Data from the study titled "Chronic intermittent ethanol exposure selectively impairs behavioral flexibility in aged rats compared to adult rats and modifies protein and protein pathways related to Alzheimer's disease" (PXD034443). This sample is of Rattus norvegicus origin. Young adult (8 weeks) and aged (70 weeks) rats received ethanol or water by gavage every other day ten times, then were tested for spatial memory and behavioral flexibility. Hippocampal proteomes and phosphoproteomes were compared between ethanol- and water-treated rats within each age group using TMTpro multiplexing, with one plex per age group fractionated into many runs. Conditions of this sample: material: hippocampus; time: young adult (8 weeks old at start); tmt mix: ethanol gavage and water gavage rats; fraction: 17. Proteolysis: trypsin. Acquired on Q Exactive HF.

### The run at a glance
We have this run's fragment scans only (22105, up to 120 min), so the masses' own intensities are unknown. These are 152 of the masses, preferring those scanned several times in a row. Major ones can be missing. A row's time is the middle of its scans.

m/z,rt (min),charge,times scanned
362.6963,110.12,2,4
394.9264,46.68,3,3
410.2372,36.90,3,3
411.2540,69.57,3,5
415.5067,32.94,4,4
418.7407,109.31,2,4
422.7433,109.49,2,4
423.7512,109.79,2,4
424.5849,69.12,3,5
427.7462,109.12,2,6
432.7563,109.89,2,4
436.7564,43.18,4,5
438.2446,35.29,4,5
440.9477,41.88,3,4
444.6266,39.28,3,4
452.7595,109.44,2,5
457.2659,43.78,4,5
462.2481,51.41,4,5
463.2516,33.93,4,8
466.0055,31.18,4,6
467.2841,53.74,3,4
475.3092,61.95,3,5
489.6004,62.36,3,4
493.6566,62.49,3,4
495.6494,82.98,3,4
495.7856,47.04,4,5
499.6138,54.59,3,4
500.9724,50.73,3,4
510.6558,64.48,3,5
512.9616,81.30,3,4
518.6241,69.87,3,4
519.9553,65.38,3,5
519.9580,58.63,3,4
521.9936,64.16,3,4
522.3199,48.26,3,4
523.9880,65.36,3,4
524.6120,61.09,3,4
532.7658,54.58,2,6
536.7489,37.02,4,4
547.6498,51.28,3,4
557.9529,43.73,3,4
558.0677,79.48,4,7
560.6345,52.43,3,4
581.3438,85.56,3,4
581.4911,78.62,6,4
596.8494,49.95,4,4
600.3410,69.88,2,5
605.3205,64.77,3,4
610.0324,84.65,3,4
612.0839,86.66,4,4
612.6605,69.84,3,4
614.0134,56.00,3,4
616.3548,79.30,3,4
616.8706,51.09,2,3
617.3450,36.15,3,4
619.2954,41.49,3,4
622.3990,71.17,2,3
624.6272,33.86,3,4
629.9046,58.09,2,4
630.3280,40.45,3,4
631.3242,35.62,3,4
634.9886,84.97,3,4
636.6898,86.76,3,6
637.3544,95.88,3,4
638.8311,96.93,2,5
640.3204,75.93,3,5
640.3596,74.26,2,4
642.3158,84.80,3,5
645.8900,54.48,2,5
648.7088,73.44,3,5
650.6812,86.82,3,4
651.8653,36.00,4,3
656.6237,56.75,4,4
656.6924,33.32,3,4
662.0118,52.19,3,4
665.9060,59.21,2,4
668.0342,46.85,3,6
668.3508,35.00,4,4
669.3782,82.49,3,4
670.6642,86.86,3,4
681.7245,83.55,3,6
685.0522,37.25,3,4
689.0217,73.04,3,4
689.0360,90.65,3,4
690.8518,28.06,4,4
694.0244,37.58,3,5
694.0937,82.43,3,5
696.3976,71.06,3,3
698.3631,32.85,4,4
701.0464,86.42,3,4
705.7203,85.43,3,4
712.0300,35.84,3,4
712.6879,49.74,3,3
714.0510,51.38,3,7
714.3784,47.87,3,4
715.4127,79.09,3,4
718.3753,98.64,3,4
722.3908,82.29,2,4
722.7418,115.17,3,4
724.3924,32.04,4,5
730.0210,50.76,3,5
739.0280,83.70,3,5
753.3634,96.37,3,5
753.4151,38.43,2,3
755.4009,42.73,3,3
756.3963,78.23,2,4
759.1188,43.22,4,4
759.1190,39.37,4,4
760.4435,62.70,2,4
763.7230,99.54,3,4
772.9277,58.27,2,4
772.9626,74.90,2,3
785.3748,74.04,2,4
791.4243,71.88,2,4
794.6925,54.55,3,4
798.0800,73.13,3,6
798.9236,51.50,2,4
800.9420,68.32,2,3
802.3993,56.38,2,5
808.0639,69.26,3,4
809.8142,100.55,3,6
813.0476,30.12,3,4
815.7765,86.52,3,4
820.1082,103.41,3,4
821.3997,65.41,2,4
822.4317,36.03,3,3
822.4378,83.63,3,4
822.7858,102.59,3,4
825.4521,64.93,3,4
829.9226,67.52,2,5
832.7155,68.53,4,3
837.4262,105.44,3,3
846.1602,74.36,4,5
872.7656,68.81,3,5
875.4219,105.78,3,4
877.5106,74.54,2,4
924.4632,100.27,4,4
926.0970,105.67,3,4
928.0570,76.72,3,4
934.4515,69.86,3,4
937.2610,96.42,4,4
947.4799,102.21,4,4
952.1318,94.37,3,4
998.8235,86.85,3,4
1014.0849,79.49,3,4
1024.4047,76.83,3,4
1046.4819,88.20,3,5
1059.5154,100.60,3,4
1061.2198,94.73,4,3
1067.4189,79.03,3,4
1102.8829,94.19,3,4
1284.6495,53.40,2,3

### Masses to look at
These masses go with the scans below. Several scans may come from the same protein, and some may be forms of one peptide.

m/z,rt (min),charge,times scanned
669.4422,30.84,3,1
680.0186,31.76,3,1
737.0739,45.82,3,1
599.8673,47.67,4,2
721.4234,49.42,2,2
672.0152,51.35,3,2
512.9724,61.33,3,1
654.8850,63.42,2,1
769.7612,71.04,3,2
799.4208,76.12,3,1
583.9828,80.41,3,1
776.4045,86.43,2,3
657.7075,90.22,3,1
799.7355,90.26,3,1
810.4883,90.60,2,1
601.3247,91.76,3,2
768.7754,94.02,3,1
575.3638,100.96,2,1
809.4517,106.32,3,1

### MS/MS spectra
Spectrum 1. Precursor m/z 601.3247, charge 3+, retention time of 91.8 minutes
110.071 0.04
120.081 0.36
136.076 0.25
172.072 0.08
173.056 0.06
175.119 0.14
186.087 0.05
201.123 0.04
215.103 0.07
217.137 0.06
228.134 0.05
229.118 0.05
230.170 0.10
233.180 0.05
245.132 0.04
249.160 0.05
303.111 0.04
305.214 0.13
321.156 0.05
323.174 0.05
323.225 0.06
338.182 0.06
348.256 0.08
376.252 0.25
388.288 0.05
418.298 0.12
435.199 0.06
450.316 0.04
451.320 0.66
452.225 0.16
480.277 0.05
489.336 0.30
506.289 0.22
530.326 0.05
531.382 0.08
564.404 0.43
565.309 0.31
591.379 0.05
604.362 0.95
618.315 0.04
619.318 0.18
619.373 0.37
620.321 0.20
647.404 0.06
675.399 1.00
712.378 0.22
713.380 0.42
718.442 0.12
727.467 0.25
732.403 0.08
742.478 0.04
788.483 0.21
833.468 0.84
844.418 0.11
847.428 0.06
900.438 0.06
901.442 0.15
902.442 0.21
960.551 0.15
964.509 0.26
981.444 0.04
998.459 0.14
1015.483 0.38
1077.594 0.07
Peptide call: (+304.21)-AIDALNGMFLNYR
Match probability: 0.99
Matched peaks: y1 175.119, y2 338.182, y3 452.225, y4 565.309, y5 712.378, y7 900.438, b1 376.252, b2 489.336, b3 604.362, b4 675.399, b5 788.483, y2-NH3 321.156, y3-NH3 435.199, a1 348.256, a4 647.404, internal-NGM 303.111, F immonium 120.081, Y immonium 136.076, tag ion 305.214

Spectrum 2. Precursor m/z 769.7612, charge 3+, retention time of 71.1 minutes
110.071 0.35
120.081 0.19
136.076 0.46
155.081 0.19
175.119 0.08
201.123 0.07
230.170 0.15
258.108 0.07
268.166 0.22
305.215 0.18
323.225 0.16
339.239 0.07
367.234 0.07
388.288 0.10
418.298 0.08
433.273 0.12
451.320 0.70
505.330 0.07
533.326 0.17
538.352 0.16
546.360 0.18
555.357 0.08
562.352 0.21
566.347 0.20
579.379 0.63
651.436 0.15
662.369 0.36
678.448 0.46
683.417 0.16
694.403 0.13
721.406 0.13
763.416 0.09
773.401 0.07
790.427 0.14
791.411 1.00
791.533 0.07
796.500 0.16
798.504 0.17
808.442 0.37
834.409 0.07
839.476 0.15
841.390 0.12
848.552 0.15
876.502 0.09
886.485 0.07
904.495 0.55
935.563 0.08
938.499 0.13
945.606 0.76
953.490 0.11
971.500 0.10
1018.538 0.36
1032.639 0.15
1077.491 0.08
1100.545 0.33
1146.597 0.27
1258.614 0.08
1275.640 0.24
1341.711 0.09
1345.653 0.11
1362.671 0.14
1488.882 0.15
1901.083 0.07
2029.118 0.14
Peptide call: (+304.21)-DLEELNQESPGLVQK(+304.21)
Match probability: 0.98
Matched peaks: y1 451.320, y2 579.379, y3 678.448, y4 791.533, y5 848.552, y6 945.606, y7 1032.639, b2 533.326, b3 662.369, b4 791.411, b5 904.495, b6 1018.538, b7 1146.597, b8 1275.640, b9 1362.671, y2-NH3 562.352, b4-H2O 773.401, b5-H2O 886.485, b8-NH3 1258.614, b9-NH3 1345.653, a2 505.330, a4 763.416, a5 876.502, internal-PG 155.081, internal-QE 258.108, internal-PGL 268.166, internal-PGLV 367.234, tag ion 305.215

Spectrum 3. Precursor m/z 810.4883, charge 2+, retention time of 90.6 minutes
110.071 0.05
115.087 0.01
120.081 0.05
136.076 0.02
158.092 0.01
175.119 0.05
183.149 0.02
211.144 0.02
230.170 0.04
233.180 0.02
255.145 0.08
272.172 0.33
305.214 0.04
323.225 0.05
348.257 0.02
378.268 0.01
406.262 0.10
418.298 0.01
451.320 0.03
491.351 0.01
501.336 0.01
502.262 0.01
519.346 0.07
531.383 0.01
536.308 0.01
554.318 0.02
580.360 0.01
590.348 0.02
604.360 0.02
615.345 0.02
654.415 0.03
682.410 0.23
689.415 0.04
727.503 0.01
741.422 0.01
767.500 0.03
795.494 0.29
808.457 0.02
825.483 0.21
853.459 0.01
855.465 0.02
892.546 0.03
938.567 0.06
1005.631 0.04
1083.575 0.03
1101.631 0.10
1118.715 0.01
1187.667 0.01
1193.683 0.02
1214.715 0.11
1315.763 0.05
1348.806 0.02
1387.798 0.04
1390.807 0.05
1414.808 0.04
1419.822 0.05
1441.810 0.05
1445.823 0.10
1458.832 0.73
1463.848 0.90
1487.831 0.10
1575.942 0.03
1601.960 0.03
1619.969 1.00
Peptide call: (+304.21)-TLYIPILTEPR
Match probability: 0.99
Matched peaks: y1 175.119, y2 272.172, y4 502.262, y5 615.345, y7 825.483, y8 938.567, y9 1101.631, y10 1214.715, b1 406.262, b2 519.346, b3 682.410, b4 795.494, b5 892.546, b6 1005.631, b7 1118.715, b9 1348.806, y1-NH3 158.092, y2-NH3 255.145, y7-NH3 808.457, b2-H2O 501.336, a1 378.268, a2 491.351, a3 654.415, a4 767.500, prec 1619.969, internal-PILTE 554.318, Y immonium 136.076, tag ion 305.214

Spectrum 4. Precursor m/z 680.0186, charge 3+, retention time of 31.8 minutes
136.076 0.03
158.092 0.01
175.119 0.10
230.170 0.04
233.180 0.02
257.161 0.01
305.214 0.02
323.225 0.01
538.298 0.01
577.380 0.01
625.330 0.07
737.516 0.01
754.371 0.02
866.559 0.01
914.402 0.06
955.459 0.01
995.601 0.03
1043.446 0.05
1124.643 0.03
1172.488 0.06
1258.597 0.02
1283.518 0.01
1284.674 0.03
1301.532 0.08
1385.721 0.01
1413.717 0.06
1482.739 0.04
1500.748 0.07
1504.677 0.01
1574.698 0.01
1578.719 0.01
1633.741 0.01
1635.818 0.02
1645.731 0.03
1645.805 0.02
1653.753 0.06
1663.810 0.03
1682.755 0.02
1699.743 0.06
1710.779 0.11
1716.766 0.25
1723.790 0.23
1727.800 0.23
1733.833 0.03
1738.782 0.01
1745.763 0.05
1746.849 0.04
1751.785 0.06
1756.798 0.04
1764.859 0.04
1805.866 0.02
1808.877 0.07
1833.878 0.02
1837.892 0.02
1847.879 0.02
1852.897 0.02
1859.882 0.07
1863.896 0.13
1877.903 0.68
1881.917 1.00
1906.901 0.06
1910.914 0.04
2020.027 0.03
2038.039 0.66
Peptide call: (+304.21)-K(+304.21)EEEC(+57.02)ESYTVR
Match probability: 0.99
Matched peaks: y1 175.119, y4 538.298, y5 625.330, y6 754.371, y7 914.402, y8 1043.446, y9 1172.488, y10 1301.532, b1 737.516, b2 866.559, b3 995.601, b4 1124.643, b5 1284.674, b6 1413.717, b7 1500.748, b8 1663.810, b9 1764.859, y1-NH3 158.092, y2-NH3 257.161, y10-H2O 1283.518, b7-H2O 1482.739, b8-H2O 1645.805, b9-H2O 1746.849, a6 1385.721, a8 1635.818, prec 2038.039, Y immonium 136.076, tag ion 305.214

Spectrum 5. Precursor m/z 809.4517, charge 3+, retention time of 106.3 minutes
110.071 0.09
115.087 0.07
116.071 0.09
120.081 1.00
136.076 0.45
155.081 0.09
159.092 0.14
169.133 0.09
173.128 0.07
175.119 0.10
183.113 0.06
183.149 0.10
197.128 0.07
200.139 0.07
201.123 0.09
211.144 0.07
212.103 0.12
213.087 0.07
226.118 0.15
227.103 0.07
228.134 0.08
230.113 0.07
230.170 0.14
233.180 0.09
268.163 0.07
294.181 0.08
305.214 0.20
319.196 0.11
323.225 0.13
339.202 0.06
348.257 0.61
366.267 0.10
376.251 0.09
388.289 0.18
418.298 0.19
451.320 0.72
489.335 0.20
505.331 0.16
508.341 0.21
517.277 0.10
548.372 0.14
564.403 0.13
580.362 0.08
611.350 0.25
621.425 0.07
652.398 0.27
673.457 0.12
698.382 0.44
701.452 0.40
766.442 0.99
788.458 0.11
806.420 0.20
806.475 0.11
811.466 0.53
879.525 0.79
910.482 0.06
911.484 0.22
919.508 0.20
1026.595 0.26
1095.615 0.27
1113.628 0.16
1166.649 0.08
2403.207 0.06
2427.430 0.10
Peptide call: (+304.21)-ALYNIFSAFGNILSC(+57.02)K(+304.21)
Match probability: 0.99
Matched peaks: y1 451.320, y2 611.350, y3 698.382, y4 811.466, y7 1095.615, b1 376.251, b2 489.335, b3 652.398, b4 766.442, b5 879.525, b6 1026.595, b7 1113.628, b8-H2O 1166.649, a1 348.257, internal-LS-CO 173.128, internal-LS-H2O 183.113, internal-NI-CO 200.139, internal-LS 201.123, internal-NI 228.134, F immonium 120.081, Y immonium 136.076, tag ion 305.214

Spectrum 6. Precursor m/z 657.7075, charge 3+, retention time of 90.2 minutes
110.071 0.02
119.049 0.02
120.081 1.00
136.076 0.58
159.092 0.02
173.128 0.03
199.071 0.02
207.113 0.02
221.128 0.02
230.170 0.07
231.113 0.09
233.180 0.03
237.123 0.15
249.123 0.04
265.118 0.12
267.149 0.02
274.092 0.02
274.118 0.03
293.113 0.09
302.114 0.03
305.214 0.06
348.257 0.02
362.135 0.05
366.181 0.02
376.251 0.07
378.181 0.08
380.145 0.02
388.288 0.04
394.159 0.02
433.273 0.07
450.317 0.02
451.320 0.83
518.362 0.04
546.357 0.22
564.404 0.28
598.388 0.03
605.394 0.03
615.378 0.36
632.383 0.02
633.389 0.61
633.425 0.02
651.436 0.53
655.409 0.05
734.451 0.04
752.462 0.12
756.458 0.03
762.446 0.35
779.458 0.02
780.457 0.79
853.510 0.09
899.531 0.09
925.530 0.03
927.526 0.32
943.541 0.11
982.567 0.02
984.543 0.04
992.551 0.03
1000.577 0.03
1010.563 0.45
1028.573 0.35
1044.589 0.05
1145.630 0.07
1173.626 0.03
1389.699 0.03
Peptide call: (+304.21)-AGLSFFTYESLK(+304.21)
Match probability: 0.99
Matched peaks: y1 451.320, y2 564.404, y3 651.436, y5 943.541, y6 1044.589, b1 376.251, b2 433.273, b3 546.357, b4 633.389, b5 780.457, b6 927.526, b7 1028.573, y3-H2O 633.425, y5-H2O 925.530, b4-H2O 615.378, b5-H2O 762.446, b7-H2O 1010.563, b8-H2O 1173.626, b10-H2O 1389.699, a1 348.257, a3 518.362, a4 605.394, a5 752.462, a6 899.531, a7 1000.577, internal-FT-CO 221.128, internal-FT-H2O 231.113, internal-TY-CO 237.123, internal-FT 249.123, internal-TY 265.118, internal-YE 293.113, internal-YES-H2O 362.135, internal-YES 380.145, internal-TYE 394.159, F immonium 120.081, Y immonium 136.076, tag ion 305.214

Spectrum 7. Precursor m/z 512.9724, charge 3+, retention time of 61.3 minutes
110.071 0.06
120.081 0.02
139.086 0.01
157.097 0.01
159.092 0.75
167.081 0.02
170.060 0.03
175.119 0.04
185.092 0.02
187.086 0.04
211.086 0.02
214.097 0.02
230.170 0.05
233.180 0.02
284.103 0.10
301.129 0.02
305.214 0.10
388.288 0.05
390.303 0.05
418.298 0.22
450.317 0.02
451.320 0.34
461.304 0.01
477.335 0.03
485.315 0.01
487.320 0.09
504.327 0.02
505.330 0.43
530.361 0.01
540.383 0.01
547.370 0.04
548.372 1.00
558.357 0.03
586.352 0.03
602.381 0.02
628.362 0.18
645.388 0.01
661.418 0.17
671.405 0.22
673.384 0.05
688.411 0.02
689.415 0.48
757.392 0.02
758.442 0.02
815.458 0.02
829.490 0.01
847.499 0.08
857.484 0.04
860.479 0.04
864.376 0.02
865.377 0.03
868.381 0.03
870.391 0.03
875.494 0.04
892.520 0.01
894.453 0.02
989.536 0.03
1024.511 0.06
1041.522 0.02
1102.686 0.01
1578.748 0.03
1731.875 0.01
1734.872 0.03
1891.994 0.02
Peptide call: (+304.21)-LSPSWNPK(+304.21)
Match probability: 0.99
Matched peaks: y1 451.320, y2 548.372, b1 418.298, b2 505.330, b3 602.381, b4 689.415, b5 875.494, b6 989.536, y2-H2O 530.361, y3-NH3 645.388, b2-H2O 487.320, b4-H2O 671.405, b5-H2O 857.484, a1 390.303, a2 477.335, a4 661.418, a5 847.499, internal-SP-CO 157.097, internal-SP-H2O 167.081, internal-SP 185.092, internal-WN 301.129, W immonium 159.092, tag ion 305.214

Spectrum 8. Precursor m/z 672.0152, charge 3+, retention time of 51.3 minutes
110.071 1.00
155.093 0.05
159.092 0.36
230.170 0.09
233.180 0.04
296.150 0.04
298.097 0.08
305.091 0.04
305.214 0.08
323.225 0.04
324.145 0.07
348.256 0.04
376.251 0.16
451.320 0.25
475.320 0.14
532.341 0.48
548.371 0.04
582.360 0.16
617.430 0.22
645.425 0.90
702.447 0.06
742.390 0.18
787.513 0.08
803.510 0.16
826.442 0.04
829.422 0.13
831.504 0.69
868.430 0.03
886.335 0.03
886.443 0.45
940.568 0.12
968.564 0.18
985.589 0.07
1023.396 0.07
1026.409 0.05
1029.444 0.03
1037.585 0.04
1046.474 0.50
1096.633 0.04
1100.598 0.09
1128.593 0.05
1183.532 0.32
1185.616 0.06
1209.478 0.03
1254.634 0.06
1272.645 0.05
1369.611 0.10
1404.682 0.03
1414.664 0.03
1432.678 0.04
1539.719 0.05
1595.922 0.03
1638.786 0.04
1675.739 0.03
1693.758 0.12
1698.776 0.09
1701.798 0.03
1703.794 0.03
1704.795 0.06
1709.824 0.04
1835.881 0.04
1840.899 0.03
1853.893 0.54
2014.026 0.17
Peptide call: (+304.21)-AVGIWHC(+57.02)GSC(+57.02)MK(+304.21)
Match probability: 0.99
Matched peaks: y1 451.320, y2 582.360, y3 742.390, y4 829.422, y5 886.443, y6 1046.474, y7 1183.532, y8 1369.611, y10 1539.719, y11 1638.786, b1 376.251, b2 475.320, b3 532.341, b4 645.425, b5 831.504, b6 968.564, b7 1128.593, b8 1185.616, b9 1272.645, b10 1432.678, y5-H2O 868.430, y6-NH3 1029.444, b9-H2O 1254.634, b10-H2O 1414.664, a1 348.256, a4 617.430, a5 803.510, a6 940.568, a7 1100.598, a10 1404.682, prec 2014.026, internal-WH-CO 296.150, internal-HC(+57.02) 298.097, internal-C(+57.02)GS 305.091, internal-WH 324.145, H immonium 110.071, W immonium 159.092, tag ion 305.214

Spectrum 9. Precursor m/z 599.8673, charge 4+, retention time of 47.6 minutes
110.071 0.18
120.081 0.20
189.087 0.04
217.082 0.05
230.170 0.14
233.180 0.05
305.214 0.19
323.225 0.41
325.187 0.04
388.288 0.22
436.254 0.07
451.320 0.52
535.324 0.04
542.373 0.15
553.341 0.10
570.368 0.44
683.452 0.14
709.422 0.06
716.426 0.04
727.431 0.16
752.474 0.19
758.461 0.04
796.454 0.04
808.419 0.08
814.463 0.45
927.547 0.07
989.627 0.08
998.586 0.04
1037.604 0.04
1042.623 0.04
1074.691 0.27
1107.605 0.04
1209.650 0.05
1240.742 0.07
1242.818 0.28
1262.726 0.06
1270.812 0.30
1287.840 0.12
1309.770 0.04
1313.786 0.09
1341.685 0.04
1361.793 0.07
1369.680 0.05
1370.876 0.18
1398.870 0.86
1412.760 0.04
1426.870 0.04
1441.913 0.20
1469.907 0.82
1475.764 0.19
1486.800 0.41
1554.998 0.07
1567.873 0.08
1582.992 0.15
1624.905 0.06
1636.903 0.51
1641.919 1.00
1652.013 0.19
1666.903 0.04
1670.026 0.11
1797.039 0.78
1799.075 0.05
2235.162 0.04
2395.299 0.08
Peptide call: (+304.21)-K(+304.21)HISPVQALSEFK(+304.21)
Match probability: 0.99
Matched peaks: y1 451.320, y3 727.431, y4 814.463, y5 927.547, y6 998.586, b4 1074.691, b6 1270.812, b7 1398.870, b8 1469.907, b9 1582.992, b10 1670.026, b11 1799.075, y3-H2O 709.422, y4-H2O 796.454, y12-H2O 1641.919, b10-H2O 1652.013, a6 1242.818, a7 1370.876, a8 1441.913, a9 1554.998, internal-SE-CO 189.087, internal-SE 217.082, internal-PVQ 325.187, H immonium 110.071, F immonium 120.081, tag ion 305.214

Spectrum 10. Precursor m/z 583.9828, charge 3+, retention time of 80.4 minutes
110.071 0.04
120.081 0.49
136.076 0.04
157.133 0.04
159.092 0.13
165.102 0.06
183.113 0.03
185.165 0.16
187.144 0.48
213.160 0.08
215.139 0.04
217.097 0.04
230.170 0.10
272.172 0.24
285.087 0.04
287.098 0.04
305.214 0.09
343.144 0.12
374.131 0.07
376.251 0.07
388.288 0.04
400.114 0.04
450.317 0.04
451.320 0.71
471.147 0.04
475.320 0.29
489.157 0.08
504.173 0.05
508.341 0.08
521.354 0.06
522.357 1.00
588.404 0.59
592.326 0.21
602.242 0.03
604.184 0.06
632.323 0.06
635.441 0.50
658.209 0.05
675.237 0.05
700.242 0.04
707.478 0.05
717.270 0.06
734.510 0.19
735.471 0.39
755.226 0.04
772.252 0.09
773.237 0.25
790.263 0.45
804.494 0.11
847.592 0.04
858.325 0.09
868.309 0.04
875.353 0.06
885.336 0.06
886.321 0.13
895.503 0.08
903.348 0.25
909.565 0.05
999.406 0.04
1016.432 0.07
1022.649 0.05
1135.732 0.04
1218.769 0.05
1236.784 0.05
Peptide call: WDDSGNDIIVLAK(+304.21)
Match probability: 0.99
Matched peaks: y1 451.320, y2 522.357, y3 635.441, y4 734.510, y5 847.592, b4 504.173, b6 675.237, b7 790.263, b8 903.348, b9 1016.432, b6-NH3 658.209, b7-H2O 772.252, b7-NH3 773.237, b8-H2O 885.336, b8-NH3 886.321, b9-NH3 999.406, a8 875.353, internal-IV-CO 185.165, internal-IV 213.160, internal-GND 287.098, internal-DSGN 374.131, W immonium 159.092, tag ion 305.214

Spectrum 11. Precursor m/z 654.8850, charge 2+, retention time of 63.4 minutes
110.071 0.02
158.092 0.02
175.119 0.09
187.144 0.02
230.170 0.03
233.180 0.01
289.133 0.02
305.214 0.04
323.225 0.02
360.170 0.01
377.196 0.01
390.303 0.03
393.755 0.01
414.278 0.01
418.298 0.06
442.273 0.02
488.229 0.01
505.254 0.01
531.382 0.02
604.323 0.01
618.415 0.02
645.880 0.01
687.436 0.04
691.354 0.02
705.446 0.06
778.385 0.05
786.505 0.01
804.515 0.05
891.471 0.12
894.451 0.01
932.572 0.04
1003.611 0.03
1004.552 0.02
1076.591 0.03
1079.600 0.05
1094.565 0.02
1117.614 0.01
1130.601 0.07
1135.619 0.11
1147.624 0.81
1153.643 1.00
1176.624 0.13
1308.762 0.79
Peptide call: (+304.21)-ILSSVQAMR
Match probability: 0.99
Matched peaks: y1 175.119, y3 377.196, y4 505.254, y5 604.323, y6 691.354, y7 778.385, y8 891.471, b1 418.298, b2 531.382, b3 618.415, b4 705.446, b5 804.515, b6 932.572, b7 1003.611, y1-NH3 158.092, y2-NH3 289.133, y3-NH3 360.170, y4-NH3 488.229, b4-H2O 687.436, b5-H2O 786.505, b8-NH3 1117.614, a1 390.303, prec-H2O^2 645.880, prec 1308.762, tag ion 305.214

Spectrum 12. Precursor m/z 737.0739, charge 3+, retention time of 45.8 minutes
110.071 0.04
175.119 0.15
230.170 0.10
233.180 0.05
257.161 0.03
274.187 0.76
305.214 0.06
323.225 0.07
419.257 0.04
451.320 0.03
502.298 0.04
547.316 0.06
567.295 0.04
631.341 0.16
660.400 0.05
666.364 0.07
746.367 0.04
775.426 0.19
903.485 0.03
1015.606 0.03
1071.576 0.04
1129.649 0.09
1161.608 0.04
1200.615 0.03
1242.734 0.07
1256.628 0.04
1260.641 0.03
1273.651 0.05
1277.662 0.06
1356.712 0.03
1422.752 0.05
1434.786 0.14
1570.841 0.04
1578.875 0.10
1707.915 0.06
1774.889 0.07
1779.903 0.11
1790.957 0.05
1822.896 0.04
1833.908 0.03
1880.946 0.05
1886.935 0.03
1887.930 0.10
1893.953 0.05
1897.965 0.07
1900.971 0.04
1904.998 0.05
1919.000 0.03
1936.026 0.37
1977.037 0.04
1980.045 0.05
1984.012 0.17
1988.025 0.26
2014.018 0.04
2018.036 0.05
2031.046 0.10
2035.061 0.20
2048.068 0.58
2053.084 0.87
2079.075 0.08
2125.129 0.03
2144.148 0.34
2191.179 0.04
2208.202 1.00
Peptide call: (+304.21)-NGALDQQK(+304.21)DELDVR
Match probability: 0.99
Matched peaks: y1 175.119, y2 274.187, y4 502.298, y5 631.341, y6 746.367, y9 1434.786, y13 1790.957, b1 419.257, b3 547.316, b4 660.400, b5 775.426, b6 903.485, b9 1578.875, b10 1707.915, b12 1936.026, y2-NH3 257.161, b12-NH3 1919.000, tag ion 305.214

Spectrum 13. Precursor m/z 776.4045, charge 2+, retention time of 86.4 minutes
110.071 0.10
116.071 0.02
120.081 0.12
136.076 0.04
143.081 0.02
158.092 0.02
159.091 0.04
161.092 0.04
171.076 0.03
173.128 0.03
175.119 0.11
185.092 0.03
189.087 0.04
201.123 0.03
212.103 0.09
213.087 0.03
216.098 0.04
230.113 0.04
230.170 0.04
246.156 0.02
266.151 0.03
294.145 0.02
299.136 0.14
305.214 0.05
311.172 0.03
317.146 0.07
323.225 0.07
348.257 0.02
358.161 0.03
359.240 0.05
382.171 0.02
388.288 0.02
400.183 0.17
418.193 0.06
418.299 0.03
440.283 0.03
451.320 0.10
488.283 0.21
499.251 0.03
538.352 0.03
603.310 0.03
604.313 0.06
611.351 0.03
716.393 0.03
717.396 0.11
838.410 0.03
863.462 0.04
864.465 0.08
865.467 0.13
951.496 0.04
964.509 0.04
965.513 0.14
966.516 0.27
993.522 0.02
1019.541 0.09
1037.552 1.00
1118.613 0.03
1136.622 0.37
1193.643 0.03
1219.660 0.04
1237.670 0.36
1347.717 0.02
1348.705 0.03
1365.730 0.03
Peptide call: TSQTVATFLDELAR
Match probability: 0.99
Matched peaks: y1 175.119, y2 246.156, y3 359.240, y4 488.283, y5 603.310, y6 716.393, y7 863.462, y8 964.509, b2 189.087, b3 317.146, b4 418.193, y1-NH3 158.092, b2-H2O 171.076, b3-H2O 299.136, b4-H2O 400.183, b5-H2O 499.251, a2 161.092, internal-LDE 358.161, F immonium 120.081

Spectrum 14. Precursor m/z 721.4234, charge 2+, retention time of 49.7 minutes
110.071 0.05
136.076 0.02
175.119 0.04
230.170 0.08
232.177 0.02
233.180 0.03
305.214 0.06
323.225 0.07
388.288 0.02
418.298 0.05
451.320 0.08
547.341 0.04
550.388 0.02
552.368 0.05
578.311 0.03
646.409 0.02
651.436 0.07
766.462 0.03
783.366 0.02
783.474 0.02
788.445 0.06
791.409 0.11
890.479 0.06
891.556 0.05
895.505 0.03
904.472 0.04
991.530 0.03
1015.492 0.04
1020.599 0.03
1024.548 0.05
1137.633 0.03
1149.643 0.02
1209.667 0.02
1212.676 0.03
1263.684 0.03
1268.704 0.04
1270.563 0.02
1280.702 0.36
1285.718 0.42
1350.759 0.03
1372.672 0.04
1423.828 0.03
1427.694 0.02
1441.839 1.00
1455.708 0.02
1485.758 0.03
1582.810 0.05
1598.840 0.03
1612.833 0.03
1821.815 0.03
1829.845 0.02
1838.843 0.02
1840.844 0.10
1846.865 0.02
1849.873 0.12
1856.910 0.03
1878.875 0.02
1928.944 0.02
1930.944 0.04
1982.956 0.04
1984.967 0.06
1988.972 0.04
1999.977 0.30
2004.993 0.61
Peptide call: (+304.21)-LEEDVTK(+304.21)
Match probability: 0.90
Matched peaks: y1 451.320, y2 552.368, y3 651.436, y4 766.462, y5 895.505, y6 1024.548, b1 418.298, b2 547.341, b4 791.409, b5 890.479, b6 991.530, prec 1441.839, tag ion 305.214

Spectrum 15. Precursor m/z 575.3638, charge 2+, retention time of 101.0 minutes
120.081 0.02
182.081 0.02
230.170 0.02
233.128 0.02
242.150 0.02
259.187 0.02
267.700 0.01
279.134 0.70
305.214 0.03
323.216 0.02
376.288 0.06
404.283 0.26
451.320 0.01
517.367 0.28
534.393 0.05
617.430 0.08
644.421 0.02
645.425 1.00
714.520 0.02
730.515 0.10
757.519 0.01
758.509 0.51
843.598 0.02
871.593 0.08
Peptide call: (+304.21)-VIQIIPY
Match probability: 0.50
Close rivals: (+304.21)-VLQIIPY (0.50)
Matched peaks, assuming the first: y1 182.081, y2 279.134, b1 404.283, b2 517.367, b3 645.425, b4 758.509, b5 871.593, a1 376.288, a3 617.430, a4 730.515, a5 843.598, internal-IQ 242.150, tag ion 305.214

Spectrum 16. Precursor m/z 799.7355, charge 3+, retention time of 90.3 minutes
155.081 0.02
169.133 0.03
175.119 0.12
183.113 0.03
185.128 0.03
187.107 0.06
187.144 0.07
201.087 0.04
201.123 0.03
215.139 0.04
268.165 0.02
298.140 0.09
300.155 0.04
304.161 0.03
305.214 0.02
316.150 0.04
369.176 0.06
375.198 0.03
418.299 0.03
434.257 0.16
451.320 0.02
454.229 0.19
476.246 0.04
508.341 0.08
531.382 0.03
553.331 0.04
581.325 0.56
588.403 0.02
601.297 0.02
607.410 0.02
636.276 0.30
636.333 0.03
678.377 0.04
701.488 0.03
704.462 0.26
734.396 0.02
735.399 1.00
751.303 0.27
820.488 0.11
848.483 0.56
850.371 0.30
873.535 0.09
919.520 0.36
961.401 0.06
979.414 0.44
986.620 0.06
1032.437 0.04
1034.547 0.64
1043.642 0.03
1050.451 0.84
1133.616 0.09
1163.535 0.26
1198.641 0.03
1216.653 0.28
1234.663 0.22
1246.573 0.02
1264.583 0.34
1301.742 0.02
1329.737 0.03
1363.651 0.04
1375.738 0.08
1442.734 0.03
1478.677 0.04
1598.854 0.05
Peptide call: (+304.21)-EFPGLADVTIAEVDC(+57.02)TAER
Match probability: 0.99
Matched peaks: y1 175.119, y2 304.161, y3 375.198, y4 476.246, y5 636.276, y6 751.303, y7 850.371, y8 979.414, y9 1050.451, y10 1163.535, y11 1264.583, y12 1363.651, y13 1478.677, b1 434.257, b2 581.325, b3 678.377, b4 735.399, b5 848.483, b6 919.520, b7 1034.547, b8 1133.616, b9 1234.663, y8-H2O 961.401, y9-H2O 1032.437, y11-H2O 1246.573, b9-H2O 1216.653, b10-H2O 1329.737, a2 553.331, a5 820.488, internal-PG 155.081, internal-VT-H2O 183.113, internal-LA 185.128, internal-TI-CO 187.144, internal-AE 201.087, internal-VT 201.123, internal-TI 215.139, internal-PGL 268.165, internal-DVT-H2O 298.140, internal-LAD 300.155, internal-DVT 316.150, internal-PGLAD 454.229, tag ion 305.214

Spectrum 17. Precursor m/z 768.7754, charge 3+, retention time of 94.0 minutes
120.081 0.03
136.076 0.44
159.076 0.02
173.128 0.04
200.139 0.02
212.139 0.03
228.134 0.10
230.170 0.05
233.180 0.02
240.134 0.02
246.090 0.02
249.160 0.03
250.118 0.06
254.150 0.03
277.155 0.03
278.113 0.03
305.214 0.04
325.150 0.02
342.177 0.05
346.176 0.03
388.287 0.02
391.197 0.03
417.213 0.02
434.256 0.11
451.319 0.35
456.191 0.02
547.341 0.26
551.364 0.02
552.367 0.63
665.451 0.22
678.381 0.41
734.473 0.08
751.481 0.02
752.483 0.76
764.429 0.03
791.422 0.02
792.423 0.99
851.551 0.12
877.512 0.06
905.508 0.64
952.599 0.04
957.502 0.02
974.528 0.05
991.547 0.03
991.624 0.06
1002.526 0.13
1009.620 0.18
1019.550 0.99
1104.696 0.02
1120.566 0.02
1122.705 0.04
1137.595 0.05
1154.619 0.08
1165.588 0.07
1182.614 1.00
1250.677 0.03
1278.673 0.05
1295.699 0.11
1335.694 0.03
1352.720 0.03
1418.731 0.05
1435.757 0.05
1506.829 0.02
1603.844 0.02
Peptide call: (+304.21)-ELMNLNYLGTVSLTK(+304.21)
Match probability: 0.99
Matched peaks: y1 451.319, y2 552.367, y3 665.451, y4 752.483, y5 851.551, y6 952.599, y7 1009.620, y8 1122.705, b1 434.256, b2 547.341, b3 678.381, b4 792.423, b5 905.508, b6 1019.550, b7 1182.614, b8 1295.699, b9 1352.720, y4-H2O 734.473, y8-H2O 1104.696, b6-NH3 1002.526, b7-NH3 1165.588, b8-NH3 1278.673, b9-NH3 1335.694, b10-H2O 1435.757, a4 764.429, a5 877.512, a7 1154.619, internal-GT 159.076, internal-NL-CO 200.139, internal-NL 228.134, internal-MN 246.090, internal-YL-CO 249.160, internal-NY-CO 250.118, internal-YL 277.155, internal-NY 278.113, internal-NLN 342.177, internal-LNY 391.197, Y immonium 136.076, tag ion 305.214

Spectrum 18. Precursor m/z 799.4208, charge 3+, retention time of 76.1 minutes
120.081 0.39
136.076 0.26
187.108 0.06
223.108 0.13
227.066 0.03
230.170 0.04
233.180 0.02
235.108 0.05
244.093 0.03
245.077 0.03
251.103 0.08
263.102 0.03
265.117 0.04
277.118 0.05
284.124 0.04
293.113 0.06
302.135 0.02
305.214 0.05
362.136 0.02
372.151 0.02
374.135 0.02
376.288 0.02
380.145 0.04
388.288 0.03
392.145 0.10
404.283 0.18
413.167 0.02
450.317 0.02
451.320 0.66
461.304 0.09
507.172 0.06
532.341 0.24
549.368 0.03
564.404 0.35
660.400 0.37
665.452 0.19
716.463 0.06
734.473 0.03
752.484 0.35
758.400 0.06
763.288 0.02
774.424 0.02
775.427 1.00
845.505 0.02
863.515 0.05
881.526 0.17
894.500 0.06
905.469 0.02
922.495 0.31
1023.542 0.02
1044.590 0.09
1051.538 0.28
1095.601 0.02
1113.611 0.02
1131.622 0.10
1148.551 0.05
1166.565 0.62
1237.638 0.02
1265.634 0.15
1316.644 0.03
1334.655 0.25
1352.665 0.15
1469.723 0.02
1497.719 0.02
Peptide call: (+304.21)-VGAQDFEDVSYESTLK(+304.21)
Match probability: 0.99
Matched peaks: y1 451.320, y2 564.404, y3 665.452, y4 752.484, y5 881.526, y6 1044.590, y7 1131.622, b1 404.283, b2 461.304, b3 532.341, b4 660.400, b5 775.427, b6 922.495, b7 1051.538, b8 1166.565, b9 1265.634, b10 1352.665, y4-H2O 734.473, y5-H2O 863.515, y7-H2O 1113.611, b5-NH3 758.400, b6-NH3 905.469, b8-H2O 1148.551, b10-H2O 1334.655, b11-H2O 1497.719, a1 376.288, a6 894.500, a7 1023.542, a9 1237.638, internal-VS 187.108, internal-SY-CO 223.108, internal-ED-H2O 227.066, internal-DF-CO 235.108, internal-QD 244.093, internal-ED 245.077, internal-SY 251.103, internal-DF 263.102, internal-YE-CO 265.117, internal-FE 277.118, internal-DVS-H2O 284.124, internal-YE 293.113, internal-DVS 302.135, internal-SYE-H2O 362.136, internal-GAQD 372.151, internal-DFE-H2O 374.135, internal-SYE 380.145, internal-DFE 392.145, internal-DFED 507.172, F immonium 120.081, Y immonium 136.076, tag ion 305.214

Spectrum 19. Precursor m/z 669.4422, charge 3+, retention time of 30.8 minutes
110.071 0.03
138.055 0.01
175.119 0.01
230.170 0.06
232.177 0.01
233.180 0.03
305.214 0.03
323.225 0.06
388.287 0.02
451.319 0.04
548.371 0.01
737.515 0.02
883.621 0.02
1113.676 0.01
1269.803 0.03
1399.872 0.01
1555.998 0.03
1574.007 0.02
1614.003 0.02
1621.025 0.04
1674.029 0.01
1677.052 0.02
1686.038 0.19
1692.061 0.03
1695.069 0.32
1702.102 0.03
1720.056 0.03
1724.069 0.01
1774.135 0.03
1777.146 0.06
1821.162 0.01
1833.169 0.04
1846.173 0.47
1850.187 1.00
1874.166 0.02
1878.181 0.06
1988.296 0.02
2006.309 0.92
Peptide call: (+304.21)-K(+304.21)GETVK(+304.21)K(+304.21)
Match probability: 0.75
Close rivals: (+304.21)-K(+304.21)PTSTK(+304.21)K(+304.21) (0.10); (+304.21)-K(+304.21)GDTLK(+304.21)K(+304.21) (0.05)
Matched peaks, assuming the first: y1 451.319, y2 883.621, y6 1269.803, b1 737.515, b6 1555.998, prec 2006.309, tag ion 305.214

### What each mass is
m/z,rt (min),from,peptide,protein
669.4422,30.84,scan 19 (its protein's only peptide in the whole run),(+304.21)-K(+304.21)GETVK(+304.21)K(+304.21) (uncertain),"Pcbp3, if the peptide is right (rests on one peptide)"
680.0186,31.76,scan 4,(+304.21)-K(+304.21)EEEC(+57.02)ESYTVR,Ptpra
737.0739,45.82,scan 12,(+304.21)-NGALDQQK(+304.21)DELDVR,Tpr
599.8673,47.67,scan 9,(+304.21)-K(+304.21)HISPVQALSEFK(+304.21),Ctnna2
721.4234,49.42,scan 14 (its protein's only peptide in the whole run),(+304.21)-LEEDVTK(+304.21),Napepld (rests on one peptide)
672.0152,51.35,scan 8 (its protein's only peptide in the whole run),(+304.21)-AVGIWHC(+57.02)GSC(+57.02)MK(+304.21),Rpl37a (rests on one peptide)
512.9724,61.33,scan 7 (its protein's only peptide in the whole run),(+304.21)-LSPSWNPK(+304.21),Atg2b (rests on one peptide)
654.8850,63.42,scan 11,(+304.21)-ILSSVQAMR,Epha4
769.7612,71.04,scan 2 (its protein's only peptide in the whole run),(+304.21)-DLEELNQESPGLVQK(+304.21),Plekho2 (rests on one peptide)
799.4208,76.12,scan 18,(+304.21)-VGAQDFEDVSYESTLK(+304.21),Thop1
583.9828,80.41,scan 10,WDDSGNDIIVLAK(+304.21),Ctnna2
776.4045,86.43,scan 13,TSQTVATFLDELAR,Thop1
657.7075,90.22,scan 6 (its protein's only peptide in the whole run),(+304.21)-AGLSFFTYESLK(+304.21),Slc25a42 (rests on one peptide)
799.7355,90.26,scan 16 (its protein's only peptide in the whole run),(+304.21)-EFPGLADVTIAEVDC(+57.02)TAER,Txndc5 (rests on one peptide)
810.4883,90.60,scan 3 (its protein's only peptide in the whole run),(+304.21)-TLYIPILTEPR,Lysmd1 (rests on one peptide)
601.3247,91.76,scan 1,(+304.21)-AIDALNGMFLNYR,Pabpc1l2b
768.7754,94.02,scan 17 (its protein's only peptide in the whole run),(+304.21)-ELMNLNYLGTVSLTK(+304.21),Dhrs7 (rests on one peptide)
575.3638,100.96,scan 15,(+304.21)-VIQIIPY (I or L uncertain),Ptpra (or a close relative)
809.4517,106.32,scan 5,(+304.21)-ALYNIFSAFGNILSC(+57.02)K(+304.21),Pabpc1l2b

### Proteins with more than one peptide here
- Scans 1 and 5: 2 peptides of Poly(A) binding protein, cytoplasmic 1-like 2A (Pabpc1l2b, A0A8I5ZSJ2). These scans cover residues 431-446 and 471-483 of its 526 residues.
- Scans 4 and 15: 2 peptides of Receptor-type tyrosine-protein phosphatase alpha (Ptpra, Q03348). These scans cover residues 558-564 and 658-668 of its 796 residues. 1 of the peptides could also come from a close relative.
- Scans 9 and 10: 2 peptides of Catenin alpha-2 (Ctnna2, A0ABK0LEF9). These scans cover residues 717-729 and 901-913 of its 918 residues.
- Scans 13 and 18: 2 peptides of Thimet oligopeptidase (Thop1, P24155). These scans cover residues 51-66 and 287-300 of its 687 residues.